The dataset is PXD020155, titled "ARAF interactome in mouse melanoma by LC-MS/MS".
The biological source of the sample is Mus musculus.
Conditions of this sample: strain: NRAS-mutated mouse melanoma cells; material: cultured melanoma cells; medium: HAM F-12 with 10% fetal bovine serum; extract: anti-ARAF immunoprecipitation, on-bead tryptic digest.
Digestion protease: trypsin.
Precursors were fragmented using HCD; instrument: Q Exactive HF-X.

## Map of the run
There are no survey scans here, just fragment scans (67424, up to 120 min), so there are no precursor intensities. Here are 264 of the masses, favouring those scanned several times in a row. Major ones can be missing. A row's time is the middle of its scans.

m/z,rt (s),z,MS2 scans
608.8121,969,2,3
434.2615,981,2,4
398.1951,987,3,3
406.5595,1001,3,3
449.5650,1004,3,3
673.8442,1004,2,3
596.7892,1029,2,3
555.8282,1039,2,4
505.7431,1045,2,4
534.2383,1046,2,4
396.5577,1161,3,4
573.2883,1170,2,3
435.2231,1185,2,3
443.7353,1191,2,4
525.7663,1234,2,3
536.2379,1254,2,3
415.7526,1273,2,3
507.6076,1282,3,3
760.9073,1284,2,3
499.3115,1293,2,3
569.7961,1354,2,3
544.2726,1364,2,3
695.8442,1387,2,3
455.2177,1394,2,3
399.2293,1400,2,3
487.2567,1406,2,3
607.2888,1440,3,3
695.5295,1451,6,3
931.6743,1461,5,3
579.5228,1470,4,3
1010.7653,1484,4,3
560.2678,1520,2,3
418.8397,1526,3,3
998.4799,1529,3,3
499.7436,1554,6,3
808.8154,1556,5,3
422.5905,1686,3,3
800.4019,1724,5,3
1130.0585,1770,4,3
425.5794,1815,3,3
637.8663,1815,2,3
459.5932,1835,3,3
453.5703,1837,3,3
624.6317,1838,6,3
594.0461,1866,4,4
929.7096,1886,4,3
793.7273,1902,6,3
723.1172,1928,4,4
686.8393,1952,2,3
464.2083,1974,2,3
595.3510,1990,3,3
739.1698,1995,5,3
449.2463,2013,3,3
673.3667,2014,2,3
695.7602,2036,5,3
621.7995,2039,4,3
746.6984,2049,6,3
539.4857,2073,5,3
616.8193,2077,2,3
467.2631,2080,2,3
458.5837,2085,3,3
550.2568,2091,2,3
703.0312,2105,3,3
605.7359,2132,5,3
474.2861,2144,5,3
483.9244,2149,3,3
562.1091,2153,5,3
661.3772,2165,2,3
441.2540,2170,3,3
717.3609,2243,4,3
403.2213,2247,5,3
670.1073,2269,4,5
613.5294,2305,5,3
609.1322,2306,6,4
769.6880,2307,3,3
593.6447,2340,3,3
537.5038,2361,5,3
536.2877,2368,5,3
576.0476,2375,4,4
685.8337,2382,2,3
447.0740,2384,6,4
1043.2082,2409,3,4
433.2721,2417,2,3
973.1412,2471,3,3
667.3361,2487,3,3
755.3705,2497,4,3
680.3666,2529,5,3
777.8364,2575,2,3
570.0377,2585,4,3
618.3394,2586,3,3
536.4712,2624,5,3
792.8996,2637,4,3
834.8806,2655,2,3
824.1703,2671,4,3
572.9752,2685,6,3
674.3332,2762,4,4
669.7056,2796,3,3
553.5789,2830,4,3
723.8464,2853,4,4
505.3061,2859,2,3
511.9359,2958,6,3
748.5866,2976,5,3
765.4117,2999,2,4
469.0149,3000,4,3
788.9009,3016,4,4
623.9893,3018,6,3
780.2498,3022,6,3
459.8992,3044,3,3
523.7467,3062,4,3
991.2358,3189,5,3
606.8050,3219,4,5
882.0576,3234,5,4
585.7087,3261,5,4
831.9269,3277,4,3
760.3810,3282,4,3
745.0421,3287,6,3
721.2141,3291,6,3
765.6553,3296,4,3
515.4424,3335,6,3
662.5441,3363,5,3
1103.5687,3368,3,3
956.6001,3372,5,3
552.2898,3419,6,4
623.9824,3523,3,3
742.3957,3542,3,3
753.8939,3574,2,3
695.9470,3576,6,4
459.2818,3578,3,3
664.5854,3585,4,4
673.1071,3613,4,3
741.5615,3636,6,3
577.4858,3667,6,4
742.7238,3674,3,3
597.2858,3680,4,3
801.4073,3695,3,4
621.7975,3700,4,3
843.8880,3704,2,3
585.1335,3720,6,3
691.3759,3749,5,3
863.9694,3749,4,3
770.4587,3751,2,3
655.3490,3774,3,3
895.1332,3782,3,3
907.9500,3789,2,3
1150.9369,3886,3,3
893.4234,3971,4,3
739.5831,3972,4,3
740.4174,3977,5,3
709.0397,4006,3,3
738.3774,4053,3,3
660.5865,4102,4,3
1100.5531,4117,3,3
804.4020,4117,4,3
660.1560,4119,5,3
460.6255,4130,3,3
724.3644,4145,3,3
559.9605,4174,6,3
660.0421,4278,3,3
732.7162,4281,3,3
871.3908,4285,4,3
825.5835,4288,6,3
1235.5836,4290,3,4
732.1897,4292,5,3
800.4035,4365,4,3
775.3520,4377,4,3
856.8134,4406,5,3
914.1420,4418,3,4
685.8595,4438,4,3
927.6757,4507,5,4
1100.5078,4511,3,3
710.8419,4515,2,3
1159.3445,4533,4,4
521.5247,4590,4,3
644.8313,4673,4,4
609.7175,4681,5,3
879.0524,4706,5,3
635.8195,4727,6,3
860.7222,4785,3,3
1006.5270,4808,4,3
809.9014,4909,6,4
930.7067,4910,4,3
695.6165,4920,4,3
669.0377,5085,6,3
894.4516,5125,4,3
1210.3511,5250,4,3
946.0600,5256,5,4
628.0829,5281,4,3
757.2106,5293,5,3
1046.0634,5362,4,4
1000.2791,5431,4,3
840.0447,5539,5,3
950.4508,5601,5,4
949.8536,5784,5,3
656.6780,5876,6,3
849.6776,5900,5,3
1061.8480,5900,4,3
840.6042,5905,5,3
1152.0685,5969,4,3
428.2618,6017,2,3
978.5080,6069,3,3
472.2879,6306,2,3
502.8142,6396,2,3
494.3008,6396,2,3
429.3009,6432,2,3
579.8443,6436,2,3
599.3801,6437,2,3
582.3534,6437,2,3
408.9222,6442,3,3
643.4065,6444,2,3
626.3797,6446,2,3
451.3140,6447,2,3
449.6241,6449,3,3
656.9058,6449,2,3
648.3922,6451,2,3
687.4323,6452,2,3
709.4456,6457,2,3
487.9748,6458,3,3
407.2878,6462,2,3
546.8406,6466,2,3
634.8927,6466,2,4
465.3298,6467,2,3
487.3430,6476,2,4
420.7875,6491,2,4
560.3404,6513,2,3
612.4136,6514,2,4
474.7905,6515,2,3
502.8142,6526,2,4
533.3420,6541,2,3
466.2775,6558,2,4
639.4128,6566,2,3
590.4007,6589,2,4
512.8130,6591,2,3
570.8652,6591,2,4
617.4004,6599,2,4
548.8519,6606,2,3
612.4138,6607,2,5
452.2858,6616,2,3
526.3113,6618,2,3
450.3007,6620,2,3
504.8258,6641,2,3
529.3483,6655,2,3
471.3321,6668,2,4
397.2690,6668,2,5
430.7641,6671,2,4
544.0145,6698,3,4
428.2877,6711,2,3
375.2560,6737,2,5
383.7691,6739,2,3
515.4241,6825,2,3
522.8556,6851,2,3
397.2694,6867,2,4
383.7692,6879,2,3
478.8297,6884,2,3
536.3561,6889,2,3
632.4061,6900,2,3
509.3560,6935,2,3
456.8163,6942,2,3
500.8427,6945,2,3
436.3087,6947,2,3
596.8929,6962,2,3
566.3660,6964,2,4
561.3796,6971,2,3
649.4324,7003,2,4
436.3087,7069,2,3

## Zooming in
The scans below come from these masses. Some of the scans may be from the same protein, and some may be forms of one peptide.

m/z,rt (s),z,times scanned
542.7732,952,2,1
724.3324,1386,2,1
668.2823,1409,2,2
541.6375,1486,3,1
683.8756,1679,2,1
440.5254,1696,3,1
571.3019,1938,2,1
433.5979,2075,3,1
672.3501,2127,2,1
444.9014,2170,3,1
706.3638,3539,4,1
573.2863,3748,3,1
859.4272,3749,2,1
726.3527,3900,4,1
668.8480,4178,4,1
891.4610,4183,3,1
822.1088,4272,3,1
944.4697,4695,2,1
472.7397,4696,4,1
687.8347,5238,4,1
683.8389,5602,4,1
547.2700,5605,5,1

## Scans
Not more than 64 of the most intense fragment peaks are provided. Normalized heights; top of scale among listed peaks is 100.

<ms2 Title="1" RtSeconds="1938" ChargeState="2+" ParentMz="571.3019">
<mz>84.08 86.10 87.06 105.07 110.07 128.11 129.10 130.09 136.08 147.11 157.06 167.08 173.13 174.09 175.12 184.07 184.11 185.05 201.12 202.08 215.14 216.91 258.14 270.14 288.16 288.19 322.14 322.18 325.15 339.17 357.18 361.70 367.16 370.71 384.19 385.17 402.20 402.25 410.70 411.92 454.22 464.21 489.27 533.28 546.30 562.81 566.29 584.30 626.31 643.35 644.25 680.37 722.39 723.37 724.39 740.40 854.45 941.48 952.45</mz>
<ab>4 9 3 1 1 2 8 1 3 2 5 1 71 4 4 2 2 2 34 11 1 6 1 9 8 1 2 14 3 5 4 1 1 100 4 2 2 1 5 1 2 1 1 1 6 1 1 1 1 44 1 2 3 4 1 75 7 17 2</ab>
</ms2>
Shortlist:
1. SISNPPGSNLR (almost certain)
Source protein: Serine/threonine-protein kinase WNK1 (Wnk1, P83741)
Fragment annotation: [(370.71, "y7^2"), (740.40, "y7"), (173.13, "a2"), (643.35, "y6"), (201.12, "b2"), (941.48, "y9"), (322.18, "y6^2"), (202.08, "internal SN"), (86.10, "imm. L/I"), (270.14, "b3-18"), (288.16, "b3"), (854.45, "y8"), (546.30, "y5"), (339.17, "internal PPGS"), (384.19, "b4-18"), (723.37, "y7-17"), (174.09, "internal SN-28"), (175.12, "y1"), (87.06, "imm. N"), (722.39, "y7-18"), (385.17, "b4-17"), (184.07, "internal SN-18"), (402.20, "b4"), (489.27, "y4"), (361.70, "y7-18^2"), (402.25, "y3"), (566.29, "internal PPGSNL")]

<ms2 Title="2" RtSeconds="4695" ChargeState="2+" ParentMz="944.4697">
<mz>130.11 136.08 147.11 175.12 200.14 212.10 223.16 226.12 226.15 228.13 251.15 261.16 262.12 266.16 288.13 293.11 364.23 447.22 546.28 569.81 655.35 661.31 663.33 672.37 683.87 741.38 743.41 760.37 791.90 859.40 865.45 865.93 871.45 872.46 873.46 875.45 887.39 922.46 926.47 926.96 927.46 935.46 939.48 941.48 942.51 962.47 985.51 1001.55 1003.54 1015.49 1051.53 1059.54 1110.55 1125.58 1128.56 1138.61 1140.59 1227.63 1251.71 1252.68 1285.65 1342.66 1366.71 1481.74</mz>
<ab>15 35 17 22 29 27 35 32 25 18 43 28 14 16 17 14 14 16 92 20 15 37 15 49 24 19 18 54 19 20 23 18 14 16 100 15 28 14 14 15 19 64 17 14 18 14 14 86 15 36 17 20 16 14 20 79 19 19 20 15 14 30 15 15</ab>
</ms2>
Shortlist:
1. GTFTDDLHKLVDNWAR (almost certain)
Source protein: Serine/threonine-protein kinase WNK1 (Wnk1, P83741)
Fragment annotation: [(873.46, "y7"), (546.28, "y4"), (1001.55, "y8"), (1138.61, "y9"), (935.46, "prec-18^2"), (760.37, "y6"), (251.15, "internal LH"), (661.31, "y5"), (1015.49, "b9"), (223.16, "internal LH-28"), (1342.66, "b12"), (887.39, "b8"), (683.87, "y11^2"), (175.12, "y1"), (569.81, "y9^2"), (1251.71, "y10"), (1128.56, "b10"), (791.90, "y13^2"), (741.38, "y12^2"), (1227.63, "b11"), (288.13, "b3-18"), (266.16, "internal HK"), (1110.55, "b10-18"), (1481.74, "y12"), (663.33, "b12-17^2"), (1366.71, "y11")]

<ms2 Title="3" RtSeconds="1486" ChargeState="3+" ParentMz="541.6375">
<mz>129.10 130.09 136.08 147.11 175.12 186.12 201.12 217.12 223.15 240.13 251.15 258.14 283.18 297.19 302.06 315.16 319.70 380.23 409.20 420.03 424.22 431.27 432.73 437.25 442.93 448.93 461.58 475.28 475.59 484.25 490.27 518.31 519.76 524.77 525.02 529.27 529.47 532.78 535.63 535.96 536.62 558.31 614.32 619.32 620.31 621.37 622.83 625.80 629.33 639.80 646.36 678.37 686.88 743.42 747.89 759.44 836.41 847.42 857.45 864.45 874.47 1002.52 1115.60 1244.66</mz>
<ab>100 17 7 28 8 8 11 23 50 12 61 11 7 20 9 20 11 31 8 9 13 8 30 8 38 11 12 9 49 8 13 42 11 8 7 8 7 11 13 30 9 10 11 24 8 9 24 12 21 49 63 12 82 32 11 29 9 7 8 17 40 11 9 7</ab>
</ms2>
Shortlist:
1. HLKEIQDLQSRQK (almost certain)
Source protein: Serine/threonine-protein kinase WNK1 (Wnk1, P83741)
Fragment annotation: [(129.10, "y1-18"), (686.88, "y11^2"), (646.36, "y5"), (251.15, "b2"), (223.15, "a2"), (518.31, "y4"), (874.47, "y7"), (743.42, "y12^2"), (380.23, "y6^2"), (432.73, "b7^2"), (535.96, "prec-17^3"), (759.44, "y6"), (147.11, "y1"), (622.83, "y10^2"), (629.33, "y5-17"), (130.09, "y1-17"), (864.45, "b7"), (490.27, "b4-18"), (424.22, "b7-17^2"), (535.63, "prec-18^3"), (678.37, "y11-17^2"), (258.14, "y2-17"), (614.32, "y10-17^2"), (1002.52, "y8"), (558.31, "y9^2"), (621.37, "b5"), (1115.60, "y9"), (857.45, "y7-17"), (431.27, "y3"), (1244.66, "y10"), (847.42, "b7-17")]

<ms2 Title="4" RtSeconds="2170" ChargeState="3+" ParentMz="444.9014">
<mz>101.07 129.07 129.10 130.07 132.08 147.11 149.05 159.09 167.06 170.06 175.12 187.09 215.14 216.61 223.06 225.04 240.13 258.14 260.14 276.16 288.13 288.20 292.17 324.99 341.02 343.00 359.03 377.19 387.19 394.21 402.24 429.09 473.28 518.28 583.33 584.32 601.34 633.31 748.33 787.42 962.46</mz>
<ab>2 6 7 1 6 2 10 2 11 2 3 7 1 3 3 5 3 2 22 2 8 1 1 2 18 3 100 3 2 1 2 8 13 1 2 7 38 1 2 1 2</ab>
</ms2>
Shortlist:
1. LEKTIDDLEEK (highly likely)
Source protein: Tropomyosin alpha-4 chain (Tpm4, Q6IRU2)
Fragment annotation: [(129.10, "y1-18"), (258.14, "y2-18"), (748.33, "y6"), (962.46, "y8"), (147.11, "y1"), (387.19, "y3-18"), (276.16, "y2"), (130.07, "y2-17^2"), (215.14, "a2"), (518.28, "y4"), (633.31, "y5")]
Probably mixed in: TWQANLR, 2+, precursor 444.74. Ions: y1 175.12, b2 288.13, y2 288.20, y3 402.24, y4 473.28, y5 601.34, y6 787.42

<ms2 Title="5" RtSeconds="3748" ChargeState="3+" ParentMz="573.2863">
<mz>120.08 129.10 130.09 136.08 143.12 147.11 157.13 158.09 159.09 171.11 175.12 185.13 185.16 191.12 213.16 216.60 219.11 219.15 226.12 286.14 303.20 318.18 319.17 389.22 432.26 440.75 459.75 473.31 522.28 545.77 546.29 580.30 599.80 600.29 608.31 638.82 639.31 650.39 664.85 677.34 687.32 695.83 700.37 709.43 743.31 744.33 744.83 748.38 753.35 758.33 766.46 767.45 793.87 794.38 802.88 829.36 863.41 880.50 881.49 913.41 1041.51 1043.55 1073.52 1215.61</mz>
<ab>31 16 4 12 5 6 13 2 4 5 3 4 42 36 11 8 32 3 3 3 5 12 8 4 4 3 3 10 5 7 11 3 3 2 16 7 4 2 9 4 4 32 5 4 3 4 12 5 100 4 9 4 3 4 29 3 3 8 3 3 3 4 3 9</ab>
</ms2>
Shortlist:
1. LVDNWARDAMNLSGR (almost certain)
Source protein: Serine/threonine-protein kinase WNK1 (Wnk1, P83741)
Fragment annotation: [(753.35, "y13^2"), (185.16, "a2"), (695.83, "y12^2"), (802.88, "y14^2"), (744.83, "y13-17^2"), (546.29, "y5"), (213.16, "b2"), (319.17, "y3"), (638.82, "y11^2"), (545.77, "y10^2"), (748.38, "y7"), (687.32, "y12-17^2"), (677.34, "y6"), (159.09, "imm. W"), (794.38, "y14-17^2"), (432.26, "y4"), (175.12, "y1"), (863.41, "y8"), (1073.52, "y10-17"), (1041.51, "b9"), (793.87, "y14-18^2"), (158.09, "y1-17")]

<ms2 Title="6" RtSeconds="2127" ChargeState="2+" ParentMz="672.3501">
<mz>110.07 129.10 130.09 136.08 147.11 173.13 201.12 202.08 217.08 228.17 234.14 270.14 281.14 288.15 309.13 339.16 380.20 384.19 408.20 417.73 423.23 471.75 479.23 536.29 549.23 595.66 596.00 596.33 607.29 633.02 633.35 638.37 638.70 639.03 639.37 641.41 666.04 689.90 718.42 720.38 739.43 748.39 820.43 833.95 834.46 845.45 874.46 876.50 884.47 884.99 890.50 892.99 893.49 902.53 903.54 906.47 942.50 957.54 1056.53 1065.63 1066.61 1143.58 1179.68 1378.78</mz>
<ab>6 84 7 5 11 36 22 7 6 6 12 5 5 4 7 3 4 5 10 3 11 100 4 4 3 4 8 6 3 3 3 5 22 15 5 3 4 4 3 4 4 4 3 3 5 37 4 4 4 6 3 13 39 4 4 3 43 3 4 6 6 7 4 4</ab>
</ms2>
Compared with scan 1, the neutral mass is about 202.10 Da heavier. The peaks in common include that scan's b2 and b3. Moved by the same mass, divided by the ion's charge: that scan's y5 to 748.39 (y7 here), y6 to 845.45 (y8 here), y6^2 to 423.23 (y8^2 here), y7 to 942.50 (y9 here), y7^2 to 471.75 (y9^2 here).
Shortlist:
1. SISNPPGSNLRTT (highly likely)
Source protein: Serine/threonine-protein kinase WNK1 (Wnk1, P83741)
Fragment annotation: [(471.75, "y9^2"), (942.50, "y9"), (845.45, "y8"), (173.13, "a2"), (201.12, "b2"), (423.23, "y8^2"), (202.08, "internal SN"), (1143.58, "y11"), (384.19, "b4-18"), (270.14, "b3-18"), (748.39, "y7"), (288.15, "b3"), (1056.53, "y10"), (339.16, "internal PPGS")]

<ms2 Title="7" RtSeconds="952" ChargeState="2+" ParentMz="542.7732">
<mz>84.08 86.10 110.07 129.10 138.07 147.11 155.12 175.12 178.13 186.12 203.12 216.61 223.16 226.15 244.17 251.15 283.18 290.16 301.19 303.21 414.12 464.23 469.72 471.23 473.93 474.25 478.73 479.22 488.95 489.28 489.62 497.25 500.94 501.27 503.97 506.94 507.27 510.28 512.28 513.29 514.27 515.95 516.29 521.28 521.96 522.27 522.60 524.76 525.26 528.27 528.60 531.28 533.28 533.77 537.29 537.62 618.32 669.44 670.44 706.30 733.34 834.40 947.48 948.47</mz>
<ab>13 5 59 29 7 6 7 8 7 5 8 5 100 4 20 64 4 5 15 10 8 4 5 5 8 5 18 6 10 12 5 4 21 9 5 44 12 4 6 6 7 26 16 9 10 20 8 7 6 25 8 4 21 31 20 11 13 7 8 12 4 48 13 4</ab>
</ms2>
Shortlist:
1. HITDEADRK (almost certain)
Source protein: Tropomyosin alpha-4 chain (Tpm4, Q6IRU2)
Fragment annotation: [(223.16, "a2"), (251.15, "b2"), (110.07, "imm. H"), (834.40, "y7"), (533.77, "prec-18^2"), (129.10, "y1-18"), (84.08, "imm. K-17"), (618.32, "y5"), (947.48, "y8"), (489.28, "y4"), (303.21, "y2"), (147.11, "y1"), (86.10, "imm. L/I"), (474.25, "y8^2"), (469.72, "b8^2"), (733.34, "y6")]

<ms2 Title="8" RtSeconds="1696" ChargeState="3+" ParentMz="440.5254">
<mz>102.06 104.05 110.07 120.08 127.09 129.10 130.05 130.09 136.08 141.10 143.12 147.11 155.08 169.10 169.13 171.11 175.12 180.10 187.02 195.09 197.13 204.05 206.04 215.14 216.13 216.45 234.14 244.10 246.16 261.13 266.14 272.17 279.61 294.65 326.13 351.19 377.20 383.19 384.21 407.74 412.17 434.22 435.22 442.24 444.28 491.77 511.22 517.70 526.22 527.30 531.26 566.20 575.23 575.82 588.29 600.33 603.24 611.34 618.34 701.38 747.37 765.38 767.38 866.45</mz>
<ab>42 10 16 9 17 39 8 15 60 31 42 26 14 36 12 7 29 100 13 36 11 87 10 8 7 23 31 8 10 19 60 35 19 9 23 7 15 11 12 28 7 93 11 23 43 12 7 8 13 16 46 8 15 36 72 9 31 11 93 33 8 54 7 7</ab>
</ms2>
Shortlist:
1. GHMNYEGPGMAR (almost certain)
Source protein: Serine/threonine-protein kinase WNK1 (Wnk1, P83741)
Fragment annotation: [(434.22, "y4"), (588.29, "y6"), (266.14, "y5^2"), (136.08, "imm. Y"), (102.06, "imm. E"), (195.09, "b2"), (603.24, "b5"), (175.12, "y1"), (326.13, "b3"), (110.07, "imm. H"), (377.20, "y3"), (246.16, "y2"), (104.05, "imm. M"), (294.65, "y6^2")]

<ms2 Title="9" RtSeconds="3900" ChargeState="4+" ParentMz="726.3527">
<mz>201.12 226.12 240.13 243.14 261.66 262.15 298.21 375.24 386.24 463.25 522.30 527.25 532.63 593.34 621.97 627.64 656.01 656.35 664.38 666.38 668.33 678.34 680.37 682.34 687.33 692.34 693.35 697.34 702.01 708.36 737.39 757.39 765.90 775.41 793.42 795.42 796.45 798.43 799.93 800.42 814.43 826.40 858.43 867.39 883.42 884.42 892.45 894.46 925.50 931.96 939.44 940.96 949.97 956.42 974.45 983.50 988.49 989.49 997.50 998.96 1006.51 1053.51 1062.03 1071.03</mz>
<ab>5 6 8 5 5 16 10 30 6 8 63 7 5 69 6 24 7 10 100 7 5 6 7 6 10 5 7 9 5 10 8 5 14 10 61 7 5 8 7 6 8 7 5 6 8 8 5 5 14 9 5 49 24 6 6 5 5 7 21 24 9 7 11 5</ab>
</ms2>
Shortlist:
1. KEKPELAEPSHLNGPS[Phospho]SDLEAAFLSR (about even)
2. KEKPELAEPSHLNGPSS[Phospho]DLEAAFLSR (about even)
The fragments leave the site open.
Source protein: Serine/threonine-protein kinase WNK1 (Wnk1, P83741)
Fragment annotation (best match): [(664.38, "y6"), (593.34, "y5"), (522.30, "y4"), (793.42, "y7"), (375.24, "y3"), (998.96, "b18^2"), (949.97, "b18-98^2"), (262.15, "y2"), (765.90, "b14^2"), (925.50, "b8"), (775.41, "y7-18"), (1006.51, "b19-98^2"), (240.13, "b2-18"), (463.25, "b8^2"), (737.39, "b13^2"), (814.43, "b15^2"), (680.37, "b12^2"), (386.24, "b3"), (892.45, "b17-98^2"), (261.66, "y4^2"), (1071.03, "b20-98^2"), (243.14, "internal EL"), (201.12, "internal LS"), (757.39, "b14-17^2")]

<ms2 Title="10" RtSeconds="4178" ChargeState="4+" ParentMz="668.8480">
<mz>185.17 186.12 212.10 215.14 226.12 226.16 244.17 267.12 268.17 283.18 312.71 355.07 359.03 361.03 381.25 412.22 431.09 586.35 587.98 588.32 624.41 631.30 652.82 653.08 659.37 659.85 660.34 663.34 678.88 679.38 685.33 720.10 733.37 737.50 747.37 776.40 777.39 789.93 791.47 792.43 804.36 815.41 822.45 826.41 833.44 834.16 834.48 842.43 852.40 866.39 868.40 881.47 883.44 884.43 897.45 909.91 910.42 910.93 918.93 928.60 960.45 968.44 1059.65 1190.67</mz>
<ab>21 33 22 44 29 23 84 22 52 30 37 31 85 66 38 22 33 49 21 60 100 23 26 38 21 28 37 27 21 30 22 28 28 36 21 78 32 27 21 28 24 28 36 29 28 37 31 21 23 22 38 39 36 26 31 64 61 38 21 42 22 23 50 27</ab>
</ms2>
Shortlist:
1. KEGPVTS[Phospho]PPFRDSEQTVIPAVIPK (about even)
2. KEGPVT[Phospho]SPPFRDSEQTVIPAVIPK (less likely)
The fragments leave the site open.
Source protein: Serine/threonine-protein kinase WNK1 (Wnk1, P83741), if the peptide is right
Fragment annotation (best match): [(624.41, "y6"), (244.17, "y2"), (909.91, "b16-18^2"), (868.40, "b15^2"), (312.71, "y6^2"), (737.50, "y7"), (804.36, "b14^2"), (226.16, "y2-18"), (968.44, "b17^2"), (412.22, "b4"), (918.93, "b16^2")]

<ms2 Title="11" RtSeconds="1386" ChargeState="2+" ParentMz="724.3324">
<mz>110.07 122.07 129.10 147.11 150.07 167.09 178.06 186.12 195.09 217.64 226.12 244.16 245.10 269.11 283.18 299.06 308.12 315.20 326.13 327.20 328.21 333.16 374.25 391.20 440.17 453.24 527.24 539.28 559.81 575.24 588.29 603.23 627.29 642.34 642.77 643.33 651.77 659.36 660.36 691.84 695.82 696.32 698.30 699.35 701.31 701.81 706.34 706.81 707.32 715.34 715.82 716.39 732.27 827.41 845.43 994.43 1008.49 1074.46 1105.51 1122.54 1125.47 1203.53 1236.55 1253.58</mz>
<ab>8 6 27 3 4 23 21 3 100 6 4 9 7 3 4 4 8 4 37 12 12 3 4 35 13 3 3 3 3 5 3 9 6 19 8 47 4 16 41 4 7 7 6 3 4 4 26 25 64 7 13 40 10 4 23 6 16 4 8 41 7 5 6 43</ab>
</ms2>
Against scan 8, this peptide measures about 128.10 Da heavier. The peaks in common include scan 8's b2, b3 and b5. Shifted by that mass: that scan's y2 to 374.25 (y3 here), y6 to 716.39 (y7 here).
Shortlist:
1. GHMNYEGPGMARK (almost certain)
Source protein: Serine/threonine-protein kinase WNK1 (Wnk1, P83741)
Fragment annotation: [(195.09, "b2"), (1253.58, "y11"), (1122.54, "y10"), (716.39, "y7"), (326.13, "b3"), (129.10, "y1-18"), (845.43, "y8"), (167.09, "a2"), (642.34, "y6-17"), (1008.49, "y9"), (659.36, "y6"), (440.17, "b4"), (715.82, "prec-17^2"), (732.27, "b6"), (603.23, "b5"), (110.07, "imm. H"), (308.12, "b3-18"), (642.77, "b12-17^2"), (1105.51, "y10-17"), (696.32, "y12^2 iso1"), (695.82, "y12^2"), (627.29, "y11^2"), (1236.55, "y11-17"), (575.24, "a5"), (374.25, "y3"), (827.41, "y8-18"), (147.11, "y1"), (269.11, "internal HM"), (699.35, "y7-17")]

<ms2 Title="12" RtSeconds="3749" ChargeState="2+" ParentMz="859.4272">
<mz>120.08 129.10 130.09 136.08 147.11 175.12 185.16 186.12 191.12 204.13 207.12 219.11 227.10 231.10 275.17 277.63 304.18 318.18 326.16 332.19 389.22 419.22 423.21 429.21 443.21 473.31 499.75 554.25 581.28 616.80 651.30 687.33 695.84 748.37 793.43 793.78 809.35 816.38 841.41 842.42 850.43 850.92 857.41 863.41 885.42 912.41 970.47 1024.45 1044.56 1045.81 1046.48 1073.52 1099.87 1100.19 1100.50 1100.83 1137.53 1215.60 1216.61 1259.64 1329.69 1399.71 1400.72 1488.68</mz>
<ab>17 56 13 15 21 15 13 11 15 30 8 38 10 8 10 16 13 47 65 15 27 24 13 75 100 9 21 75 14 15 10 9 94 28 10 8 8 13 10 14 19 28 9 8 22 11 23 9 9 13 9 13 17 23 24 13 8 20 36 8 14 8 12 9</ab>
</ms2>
The same neutral mass as scan 5, in a different charge state and at about the same time. Recurring here: scan 5's y1, y7, y8 and y12^2.
Shortlist:
1. LVDNWARDAMNLSGR (highly likely)
Source protein: Serine/threonine-protein kinase WNK1 (Wnk1, P83741)
Fragment annotation: [(695.84, "y12^2"), (850.92, "prec-17^2"), (748.37, "y7"), (419.22, "b7-18^2"), (970.47, "b8"), (850.43, "prec-18^2"), (175.12, "y1"), (185.16, "a2"), (1073.52, "y10-17"), (1488.68, "y13-17"), (687.33, "y12-17^2"), (863.41, "y8"), (1399.71, "b12")]

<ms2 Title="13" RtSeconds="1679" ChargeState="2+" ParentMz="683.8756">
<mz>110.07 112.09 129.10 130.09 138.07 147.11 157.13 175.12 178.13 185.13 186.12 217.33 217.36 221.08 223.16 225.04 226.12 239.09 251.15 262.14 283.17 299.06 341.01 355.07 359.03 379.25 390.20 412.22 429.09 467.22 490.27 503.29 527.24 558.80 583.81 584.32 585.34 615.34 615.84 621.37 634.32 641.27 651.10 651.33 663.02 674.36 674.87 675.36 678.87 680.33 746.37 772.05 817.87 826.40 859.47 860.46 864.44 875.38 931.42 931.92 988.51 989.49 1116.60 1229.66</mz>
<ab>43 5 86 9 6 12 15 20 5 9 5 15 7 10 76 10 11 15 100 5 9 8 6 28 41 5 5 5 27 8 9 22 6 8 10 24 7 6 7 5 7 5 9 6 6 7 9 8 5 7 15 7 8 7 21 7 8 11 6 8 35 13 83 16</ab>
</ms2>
Relative to scan 3, this peptide measures about 256.15 Da lighter. Recurring here: scan 3's b2, b5 and b7. Moved by the same mass, divided by the ion's charge: scan 3's y3 to 175.12 (y1 here), y6 to 503.29 (y4 here), y8 to 746.37 (y6 here), y10 to 988.51 (y8 here), y11^2 to 558.80 (y9^2 here).
Shortlist:
1. HLKEIQDLQSR (almost certain)
Source protein: Serine/threonine-protein kinase WNK1 (Wnk1, P83741)
Fragment annotation: [(251.15, "b2"), (1116.60, "y9"), (223.16, "a2"), (110.07, "imm. H"), (988.51, "y8"), (503.29, "y4"), (859.47, "y7"), (175.12, "y1"), (746.37, "y6"), (674.87, "prec-18^2"), (490.27, "b4-18"), (675.36, "prec-17^2"), (558.80, "y9^2"), (864.44, "b7"), (615.84, "y10^2 iso1"), (615.34, "y10^2"), (379.25, "b3"), (112.09, "imm. R-17"), (621.37, "b5")]

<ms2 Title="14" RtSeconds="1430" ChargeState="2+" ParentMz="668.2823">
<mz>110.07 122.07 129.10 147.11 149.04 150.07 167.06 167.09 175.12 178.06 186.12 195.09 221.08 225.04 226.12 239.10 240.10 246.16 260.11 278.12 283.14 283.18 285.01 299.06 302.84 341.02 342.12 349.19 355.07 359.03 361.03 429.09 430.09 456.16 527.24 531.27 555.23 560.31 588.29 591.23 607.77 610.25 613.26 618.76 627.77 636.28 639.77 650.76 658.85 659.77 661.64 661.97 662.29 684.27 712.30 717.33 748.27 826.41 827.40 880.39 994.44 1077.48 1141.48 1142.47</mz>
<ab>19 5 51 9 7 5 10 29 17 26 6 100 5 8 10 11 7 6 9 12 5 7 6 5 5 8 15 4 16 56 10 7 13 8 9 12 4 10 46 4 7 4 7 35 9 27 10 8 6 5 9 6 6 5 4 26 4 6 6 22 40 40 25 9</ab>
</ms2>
Against scan 8, this peptide measures about 16.00 Da heavier. Recurring here: that scan's b2, y1, y2 and y6. Shifted by that mass: scan 8's b3 to 342.12.
Shortlist:
1. GHM[Oxidation]NYEGPGMAR (almost certain)
Source protein: Serine/threonine-protein kinase WNK1 (Wnk1, P83741)
Fragment annotation: [(195.09, "b2"), (588.29, "y6"), (1077.48, "y10-64"), (994.44, "y9"), (167.09, "a2"), (636.28, "prec-64^2"), (717.33, "y7"), (1141.48, "y10"), (880.39, "y8"), (110.07, "imm. H"), (175.12, "y1"), (342.12, "b3"), (531.27, "y5"), (278.12, "b3-64"), (639.77, "y11^2"), (456.16, "b4"), (607.77, "y11-64^2"), (246.16, "y2"), (684.27, "b6-64"), (659.77, "prec-17^2"), (748.27, "b6"), (555.23, "b5-64")]

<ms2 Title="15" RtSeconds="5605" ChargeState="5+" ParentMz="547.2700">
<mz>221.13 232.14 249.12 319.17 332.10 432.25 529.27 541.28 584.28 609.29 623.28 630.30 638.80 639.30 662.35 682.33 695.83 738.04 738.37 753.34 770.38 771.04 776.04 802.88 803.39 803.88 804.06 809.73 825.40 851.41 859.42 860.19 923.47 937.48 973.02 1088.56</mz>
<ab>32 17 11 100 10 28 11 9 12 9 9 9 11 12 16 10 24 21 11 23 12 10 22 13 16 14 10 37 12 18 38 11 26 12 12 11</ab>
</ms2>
Relative to scan 5, this peptide measures about 1014.48 Da heavier. The peaks in common include that scan's y3, y4, y11^2, y12^2, y13^2 and y14^2.
Shortlist:
1. GTFTDDLHKLVDNWARDAMNLSGR (highly likely)
Source protein: Serine/threonine-protein kinase WNK1 (Wnk1, P83741)
Fragment annotation: [(319.17, "y3"), (859.42, "y15^2"), (809.73, "y21^3"), (221.13, "internal TF-28"), (432.25, "y4"), (923.47, "y16^2"), (695.83, "y12^2"), (753.34, "y13^2"), (776.04, "y20^3"), (232.14, "y2"), (802.88, "y14^2"), (639.30, "y11^2 iso1"), (529.27, "y5-17"), (638.80, "y11^2"), (249.12, "internal TF"), (630.30, "y11-17^2")]

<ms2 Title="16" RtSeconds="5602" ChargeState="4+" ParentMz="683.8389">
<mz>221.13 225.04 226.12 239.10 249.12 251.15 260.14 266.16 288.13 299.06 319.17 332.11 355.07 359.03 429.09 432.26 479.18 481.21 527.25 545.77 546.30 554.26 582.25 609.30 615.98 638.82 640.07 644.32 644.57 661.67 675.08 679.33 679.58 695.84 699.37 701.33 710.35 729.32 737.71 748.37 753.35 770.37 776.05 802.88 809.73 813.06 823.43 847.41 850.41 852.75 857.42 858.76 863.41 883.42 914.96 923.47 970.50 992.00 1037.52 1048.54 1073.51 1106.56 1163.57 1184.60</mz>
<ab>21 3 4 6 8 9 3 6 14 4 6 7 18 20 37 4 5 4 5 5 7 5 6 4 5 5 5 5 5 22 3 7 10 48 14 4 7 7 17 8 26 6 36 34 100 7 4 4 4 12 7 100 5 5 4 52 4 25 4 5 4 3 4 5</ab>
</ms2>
The same neutral mass as scan 15, in a different charge state and at about the same time. Shared peaks include that scan's y4, y11^2, y12^2, y13^2, y14^2, y16^2, y20^3 and y21^3.
Shortlist:
1. GTFTDDLHKLVDNWARDAMNLSGR (almost certain)
Source protein: Serine/threonine-protein kinase WNK1 (Wnk1, P83741)
Fragment annotation: [(858.76, "y22^3"), (809.73, "y21^3"), (923.47, "y16^2"), (695.84, "y12^2"), (776.05, "y20^3"), (802.88, "y14^2"), (753.35, "y13^2"), (992.00, "y17^2"), (661.67, "y17^3"), (221.13, "internal TF-28"), (737.71, "y19^3"), (288.13, "b3-18"), (699.37, "y18^3"), (679.58, "prec-17^4"), (251.15, "internal LH"), (748.37, "y7"), (249.12, "internal TF"), (679.33, "prec-18^4"), (546.30, "y5"), (857.42, "b15^2"), (332.11, "internal TDD"), (266.16, "internal HK"), (319.17, "y3"), (545.77, "y10^2"), (644.32, "y22^4"), (638.82, "y11^2"), (479.18, "internal FTDD"), (615.98, "y16^3"), (644.57, "y22^4 iso1"), (863.41, "y8"), (1048.54, "y18^2"), (1163.57, "y20^2"), (914.96, "y16-17^2"), (850.41, "y15-18^2"), (1073.51, "y10-17"), (481.21, "internal DDLH"), (432.26, "y4")]

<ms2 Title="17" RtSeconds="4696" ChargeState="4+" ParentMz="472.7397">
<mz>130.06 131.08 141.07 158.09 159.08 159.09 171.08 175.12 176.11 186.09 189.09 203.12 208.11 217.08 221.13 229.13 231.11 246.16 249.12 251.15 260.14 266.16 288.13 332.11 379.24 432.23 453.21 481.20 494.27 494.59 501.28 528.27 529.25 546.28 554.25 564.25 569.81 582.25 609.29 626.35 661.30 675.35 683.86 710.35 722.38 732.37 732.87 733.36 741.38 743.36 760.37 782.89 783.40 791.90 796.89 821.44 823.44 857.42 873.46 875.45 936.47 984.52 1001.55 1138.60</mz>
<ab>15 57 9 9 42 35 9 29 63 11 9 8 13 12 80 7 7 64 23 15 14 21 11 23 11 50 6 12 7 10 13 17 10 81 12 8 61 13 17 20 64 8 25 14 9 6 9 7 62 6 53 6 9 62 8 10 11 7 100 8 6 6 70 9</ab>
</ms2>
Same neutral mass as scan 2, in a different charge state and at about the same time. Shared peaks include that scan's y5, y6, y7, y8, y9^2, y11^2, y12^2 and y13^2.
Shortlist:
1. GTFTDDLHKLVDNWAR (almost certain)
Source protein: Serine/threonine-protein kinase WNK1 (Wnk1, P83741)
Fragment annotation: [(873.46, "y7"), (546.28, "y4"), (221.13, "internal TF-28"), (1001.55, "y8"), (246.16, "y2"), (661.30, "y5"), (791.90, "y13^2"), (741.38, "y12^2"), (569.81, "y9^2"), (131.08, "a2"), (760.37, "y6"), (432.23, "y3"), (159.08, "b2"), (159.09, "imm. W"), (175.12, "y1"), (683.86, "y11^2"), (332.11, "internal TDD"), (249.12, "internal TF"), (266.16, "internal HK"), (626.35, "y10^2"), (528.27, "y13^3"), (251.15, "internal LH"), (501.28, "y8^2"), (208.11, "y3-17^2"), (481.20, "internal DDLH"), (217.08, "internal TD"), (379.24, "internal LHK"), (288.13, "b3-18"), (494.59, "y12^3"), (529.25, "y4-17"), (141.07, "b2-18"), (158.09, "y1-17"), (732.87, "y12-17^2"), (189.09, "internal TD-28"), (783.40, "y13-18^2 iso1"), (675.35, "y11-17^2"), (229.13, "y2-17"), (494.27, "internal DLHK"), (231.11, "internal TF-18"), (857.42, "b15^2"), (732.37, "y12-18^2"), (984.52, "y8-17"), (782.89, "y13-18^2")]

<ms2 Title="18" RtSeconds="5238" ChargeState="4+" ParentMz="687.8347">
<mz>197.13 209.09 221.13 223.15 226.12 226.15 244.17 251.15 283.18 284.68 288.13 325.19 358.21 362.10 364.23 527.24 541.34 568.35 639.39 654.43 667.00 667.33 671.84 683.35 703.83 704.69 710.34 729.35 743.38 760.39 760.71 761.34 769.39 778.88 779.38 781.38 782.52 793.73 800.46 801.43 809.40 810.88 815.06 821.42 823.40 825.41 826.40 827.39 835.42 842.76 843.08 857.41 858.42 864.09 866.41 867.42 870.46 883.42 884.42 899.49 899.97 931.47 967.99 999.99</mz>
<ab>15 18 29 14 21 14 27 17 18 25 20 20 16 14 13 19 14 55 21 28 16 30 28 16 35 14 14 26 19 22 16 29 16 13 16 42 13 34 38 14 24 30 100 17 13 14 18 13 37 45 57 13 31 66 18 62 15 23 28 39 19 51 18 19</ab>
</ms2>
Relative to scan 16, this peptide measures about 15.98 Da heavier. Recurring here: scan 16's b15^2. Shifted by that mass, divided by the ion's charge: scan 16's y12^2 to 703.83, y13^2 to 761.34, y14^2 to 810.88, y16^2 to 931.47, y17^2 to 999.99.
Shortlist:
1. GTFTDDLHKLVDNWARDAM[Oxidation]NLSGR (highly likely)
Source protein: Serine/threonine-protein kinase WNK1 (Wnk1, P83741)
Fragment annotation: [(815.06, "y21^3"), (864.09, "y22^3"), (867.42, "y15^2"), (931.47, "y16^2"), (781.38, "y20^3"), (835.42, "y15-64^2"), (703.83, "y12^2"), (858.42, "y15-18^2"), (810.88, "y14^2"), (667.33, "y17^3 iso1"), (761.34, "y13^2"), (671.84, "b12^2"), (729.35, "y13-64^2"), (288.13, "b3-18"), (999.99, "y17^2"), (667.00, "y17^3"), (779.38, "y14-64^2 iso1"), (704.69, "y18^3"), (857.41, "b15^2"), (778.88, "y14-64^2")]

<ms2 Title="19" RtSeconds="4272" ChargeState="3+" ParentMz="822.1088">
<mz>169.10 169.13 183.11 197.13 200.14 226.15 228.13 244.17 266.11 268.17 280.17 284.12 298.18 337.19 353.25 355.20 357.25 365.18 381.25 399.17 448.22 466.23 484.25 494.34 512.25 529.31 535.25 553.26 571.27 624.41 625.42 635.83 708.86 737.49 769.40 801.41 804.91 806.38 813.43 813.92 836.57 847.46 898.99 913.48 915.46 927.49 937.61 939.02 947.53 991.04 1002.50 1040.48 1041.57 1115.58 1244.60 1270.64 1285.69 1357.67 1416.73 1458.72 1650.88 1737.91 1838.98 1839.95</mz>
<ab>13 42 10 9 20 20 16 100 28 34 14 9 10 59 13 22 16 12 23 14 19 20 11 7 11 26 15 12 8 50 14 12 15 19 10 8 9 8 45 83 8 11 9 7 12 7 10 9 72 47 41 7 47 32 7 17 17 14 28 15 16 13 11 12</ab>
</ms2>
Shortlist:
1. EGPVTSPPFRDSEQTVIPAVIPK (almost certain)
Source protein: Serine/threonine-protein kinase WNK1 (Wnk1, P83741)
Fragment annotation: [(244.17, "y2"), (947.53, "y17^2"), (624.41, "y6"), (1041.57, "y19^2"), (991.04, "y18^2"), (268.17, "internal PAV"), (266.11, "b3-18"), (381.25, "internal VIPA"), (355.20, "internal GPVT"), (466.23, "b5-18"), (226.15, "y2-18"), (737.49, "y7"), (357.25, "y3"), (280.17, "internal PVT-18"), (365.18, "b4-18"), (553.26, "b6-18"), (937.61, "y9"), (298.18, "internal PVT"), (939.02, "y17-17^2"), (284.12, "b3"), (571.27, "b6")]

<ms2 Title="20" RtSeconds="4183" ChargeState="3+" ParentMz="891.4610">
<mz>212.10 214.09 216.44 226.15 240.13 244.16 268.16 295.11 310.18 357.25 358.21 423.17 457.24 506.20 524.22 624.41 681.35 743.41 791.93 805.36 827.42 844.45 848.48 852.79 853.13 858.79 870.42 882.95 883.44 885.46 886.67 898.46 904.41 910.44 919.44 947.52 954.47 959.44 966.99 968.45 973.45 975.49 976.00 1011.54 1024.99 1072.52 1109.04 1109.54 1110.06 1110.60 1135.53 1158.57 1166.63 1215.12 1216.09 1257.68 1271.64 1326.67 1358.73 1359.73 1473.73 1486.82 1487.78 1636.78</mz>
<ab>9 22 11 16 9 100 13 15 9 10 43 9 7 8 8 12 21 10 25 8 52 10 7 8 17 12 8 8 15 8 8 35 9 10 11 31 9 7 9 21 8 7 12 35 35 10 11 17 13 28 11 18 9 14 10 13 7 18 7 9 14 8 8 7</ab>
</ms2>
Compared with scan 19, the neutral mass is about 208.06 Da heavier. Shared peaks include that scan's y2, y3, y6 and y17^2.
Shortlist:
1. KEGPVTS[Phospho]PPFRDSEQTVIPAVIPK (more likely than not)
2. KEGPVT[Phospho]SPPFRDSEQTVIPAVIPK (less likely)
The fragments leave the site open.
Source protein: Serine/threonine-protein kinase WNK1 (Wnk1, P83741)
Fragment annotation (best match): [(244.16, "y2"), (1024.99, "b18^2"), (947.52, "y17^2"), (681.35, "b7-98"), (968.45, "b17^2"), (1158.57, "b21^2"), (1109.54, "b20^2 iso1"), (226.15, "y2-18"), (1215.12, "b22^2"), (268.16, "internal PAV"), (624.41, "y6"), (858.79, "prec-98^3"), (976.00, "b18-98^2"), (1109.04, "b20^2"), (357.25, "y3"), (240.13, "b2-18"), (973.45, "b9"), (885.46, "prec-18^3"), (959.44, "b17-18^2")]

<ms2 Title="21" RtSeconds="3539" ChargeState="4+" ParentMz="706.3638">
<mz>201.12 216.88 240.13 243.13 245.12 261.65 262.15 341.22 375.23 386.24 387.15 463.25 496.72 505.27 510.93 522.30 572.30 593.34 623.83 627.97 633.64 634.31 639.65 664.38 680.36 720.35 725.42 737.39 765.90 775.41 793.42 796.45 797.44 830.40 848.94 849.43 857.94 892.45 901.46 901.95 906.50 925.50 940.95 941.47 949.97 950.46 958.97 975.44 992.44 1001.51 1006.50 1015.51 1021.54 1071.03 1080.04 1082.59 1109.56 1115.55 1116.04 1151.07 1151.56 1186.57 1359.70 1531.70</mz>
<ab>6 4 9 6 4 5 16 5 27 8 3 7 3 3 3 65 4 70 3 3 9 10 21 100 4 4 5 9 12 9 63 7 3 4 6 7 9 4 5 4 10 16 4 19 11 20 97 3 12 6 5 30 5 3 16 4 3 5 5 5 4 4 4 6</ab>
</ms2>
Shortlist:
1. KEKPELAEPSHLNGPSSDLEAAFLSR (almost certain)
Source protein: Serine/threonine-protein kinase WNK1 (Wnk1, P83741)
Fragment annotation: [(664.38, "y6"), (958.97, "b18^2"), (593.34, "y5"), (522.30, "y4"), (793.42, "y7"), (1015.51, "b19^2"), (375.23, "y3"), (639.65, "b18^3"), (950.46, "b18-17^2"), (262.15, "y2"), (925.50, "b8"), (1080.04, "b20^2"), (765.90, "b14^2"), (949.97, "b18-18^2"), (906.50, "y8"), (737.39, "b13^2"), (775.41, "y7-18"), (240.13, "b2-18"), (857.94, "b16^2"), (386.24, "b3"), (463.25, "b8^2"), (849.43, "b16-17^2"), (796.45, "b7"), (243.13, "internal EL"), (201.12, "internal LS"), (848.94, "b16-18^2"), (1021.54, "y9"), (901.46, "b17^2"), (1115.55, "b21^2"), (261.65, "y4^2"), (1151.07, "b22^2"), (1006.50, "b19-18^2"), (725.42, "b6"), (572.30, "b16^3"), (680.36, "b12^2"), (892.45, "b17-18^2"), (720.35, "b20^3"), (245.12, "y2-17"), (940.95, "y18-17^2"), (1071.03, "b20-18^2"), (510.93, "b14^3"), (387.15, "internal PSSD"), (623.83, "b11^2")]

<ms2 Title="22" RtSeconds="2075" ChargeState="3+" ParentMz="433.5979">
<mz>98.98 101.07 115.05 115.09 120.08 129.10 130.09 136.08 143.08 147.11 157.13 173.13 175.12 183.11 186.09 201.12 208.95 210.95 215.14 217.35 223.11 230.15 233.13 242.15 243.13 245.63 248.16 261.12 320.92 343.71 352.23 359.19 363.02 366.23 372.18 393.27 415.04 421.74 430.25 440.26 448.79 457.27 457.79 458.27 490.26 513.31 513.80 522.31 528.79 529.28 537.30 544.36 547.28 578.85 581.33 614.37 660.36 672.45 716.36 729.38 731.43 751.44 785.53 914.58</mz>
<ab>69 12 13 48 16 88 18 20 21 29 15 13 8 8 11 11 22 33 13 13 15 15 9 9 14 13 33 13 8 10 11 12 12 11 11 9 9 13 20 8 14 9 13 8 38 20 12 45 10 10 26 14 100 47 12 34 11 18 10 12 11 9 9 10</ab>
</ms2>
Shortlist:
1. AAIEEIKQRLK (almost certain)
Source protein: Nucleolar protein 12 (Nol12, Q8BG17)
Fragment annotation: [(129.10, "y1-18"), (115.09, "a2"), (578.85, "y9^2"), (522.31, "y8^2"), (614.37, "y10^2"), (147.11, "y1"), (143.08, "b2"), (513.31, "y8-18^2"), (672.45, "y5"), (130.09, "y1-17"), (544.36, "y4"), (448.79, "y7-18^2"), (457.79, "y7^2"), (513.80, "y8-17^2"), (101.07, "imm. Q"), (372.18, "internal IEE"), (914.58, "y7"), (393.27, "y6^2"), (785.53, "y6")]

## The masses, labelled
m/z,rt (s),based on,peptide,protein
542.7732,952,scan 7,HITDEADRK,Tpm4
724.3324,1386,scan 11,GHMNYEGPGMARK,Wnk1
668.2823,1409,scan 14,GHM[Oxidation]NYEGPGMAR,Wnk1
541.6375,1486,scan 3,HLKEIQDLQSRQK,Wnk1
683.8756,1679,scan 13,HLKEIQDLQSR,Wnk1
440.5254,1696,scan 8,GHMNYEGPGMAR,Wnk1
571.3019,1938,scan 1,SISNPPGSNLR,Wnk1
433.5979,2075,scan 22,AAIEEIKQRLK,Nol12
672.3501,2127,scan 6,SISNPPGSNLRTT,Wnk1
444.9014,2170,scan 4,LEKTIDDLEEK,Tpm4
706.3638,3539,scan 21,KEKPELAEPSHLNGPSSDLEAAFLSR,Wnk1
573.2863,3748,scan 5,LVDNWARDAMNLSGR,Wnk1
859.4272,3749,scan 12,LVDNWARDAMNLSGR,Wnk1
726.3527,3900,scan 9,KEKPELAEPSHLNGPS[Phospho]SDLEAAFLSR (site uncertain),Wnk1
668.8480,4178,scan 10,KEGPVTS[Phospho]PPFRDSEQTVIPAVIPK (uncertain),"Wnk1, if the peptide is right"
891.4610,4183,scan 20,KEGPVTS[Phospho]PPFRDSEQTVIPAVIPK (site uncertain),Wnk1
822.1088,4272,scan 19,EGPVTSPPFRDSEQTVIPAVIPK,Wnk1
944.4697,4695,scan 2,GTFTDDLHKLVDNWAR,Wnk1
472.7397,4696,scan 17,GTFTDDLHKLVDNWAR,Wnk1
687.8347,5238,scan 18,GTFTDDLHKLVDNWARDAM[Oxidation]NLSGR,Wnk1
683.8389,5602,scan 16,GTFTDDLHKLVDNWARDAMNLSGR,Wnk1
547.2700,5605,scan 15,GTFTDDLHKLVDNWARDAMNLSGR,Wnk1

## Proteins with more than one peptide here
- Scans 1, 2, 3, 5, 6, 8, 9, 11, 12, 13, 14, 15, 16, 17, 18, 19, 20 and 21: 12 peptides of Serine/threonine-protein kinase WNK1 (Wnk1, P83741). These scans cover residues 1967-2016, 2078-2090, 2239-2262, 2267-2279 and 2365-2377 of its 2377 residues. Scan 10 may belong here too.
- Scans 4 and 7: 2 peptides of Tropomyosin alpha-4 chain (Tpm4, Q6IRU2). These scans cover residues 117-125 and 213-223 of its 248 residues.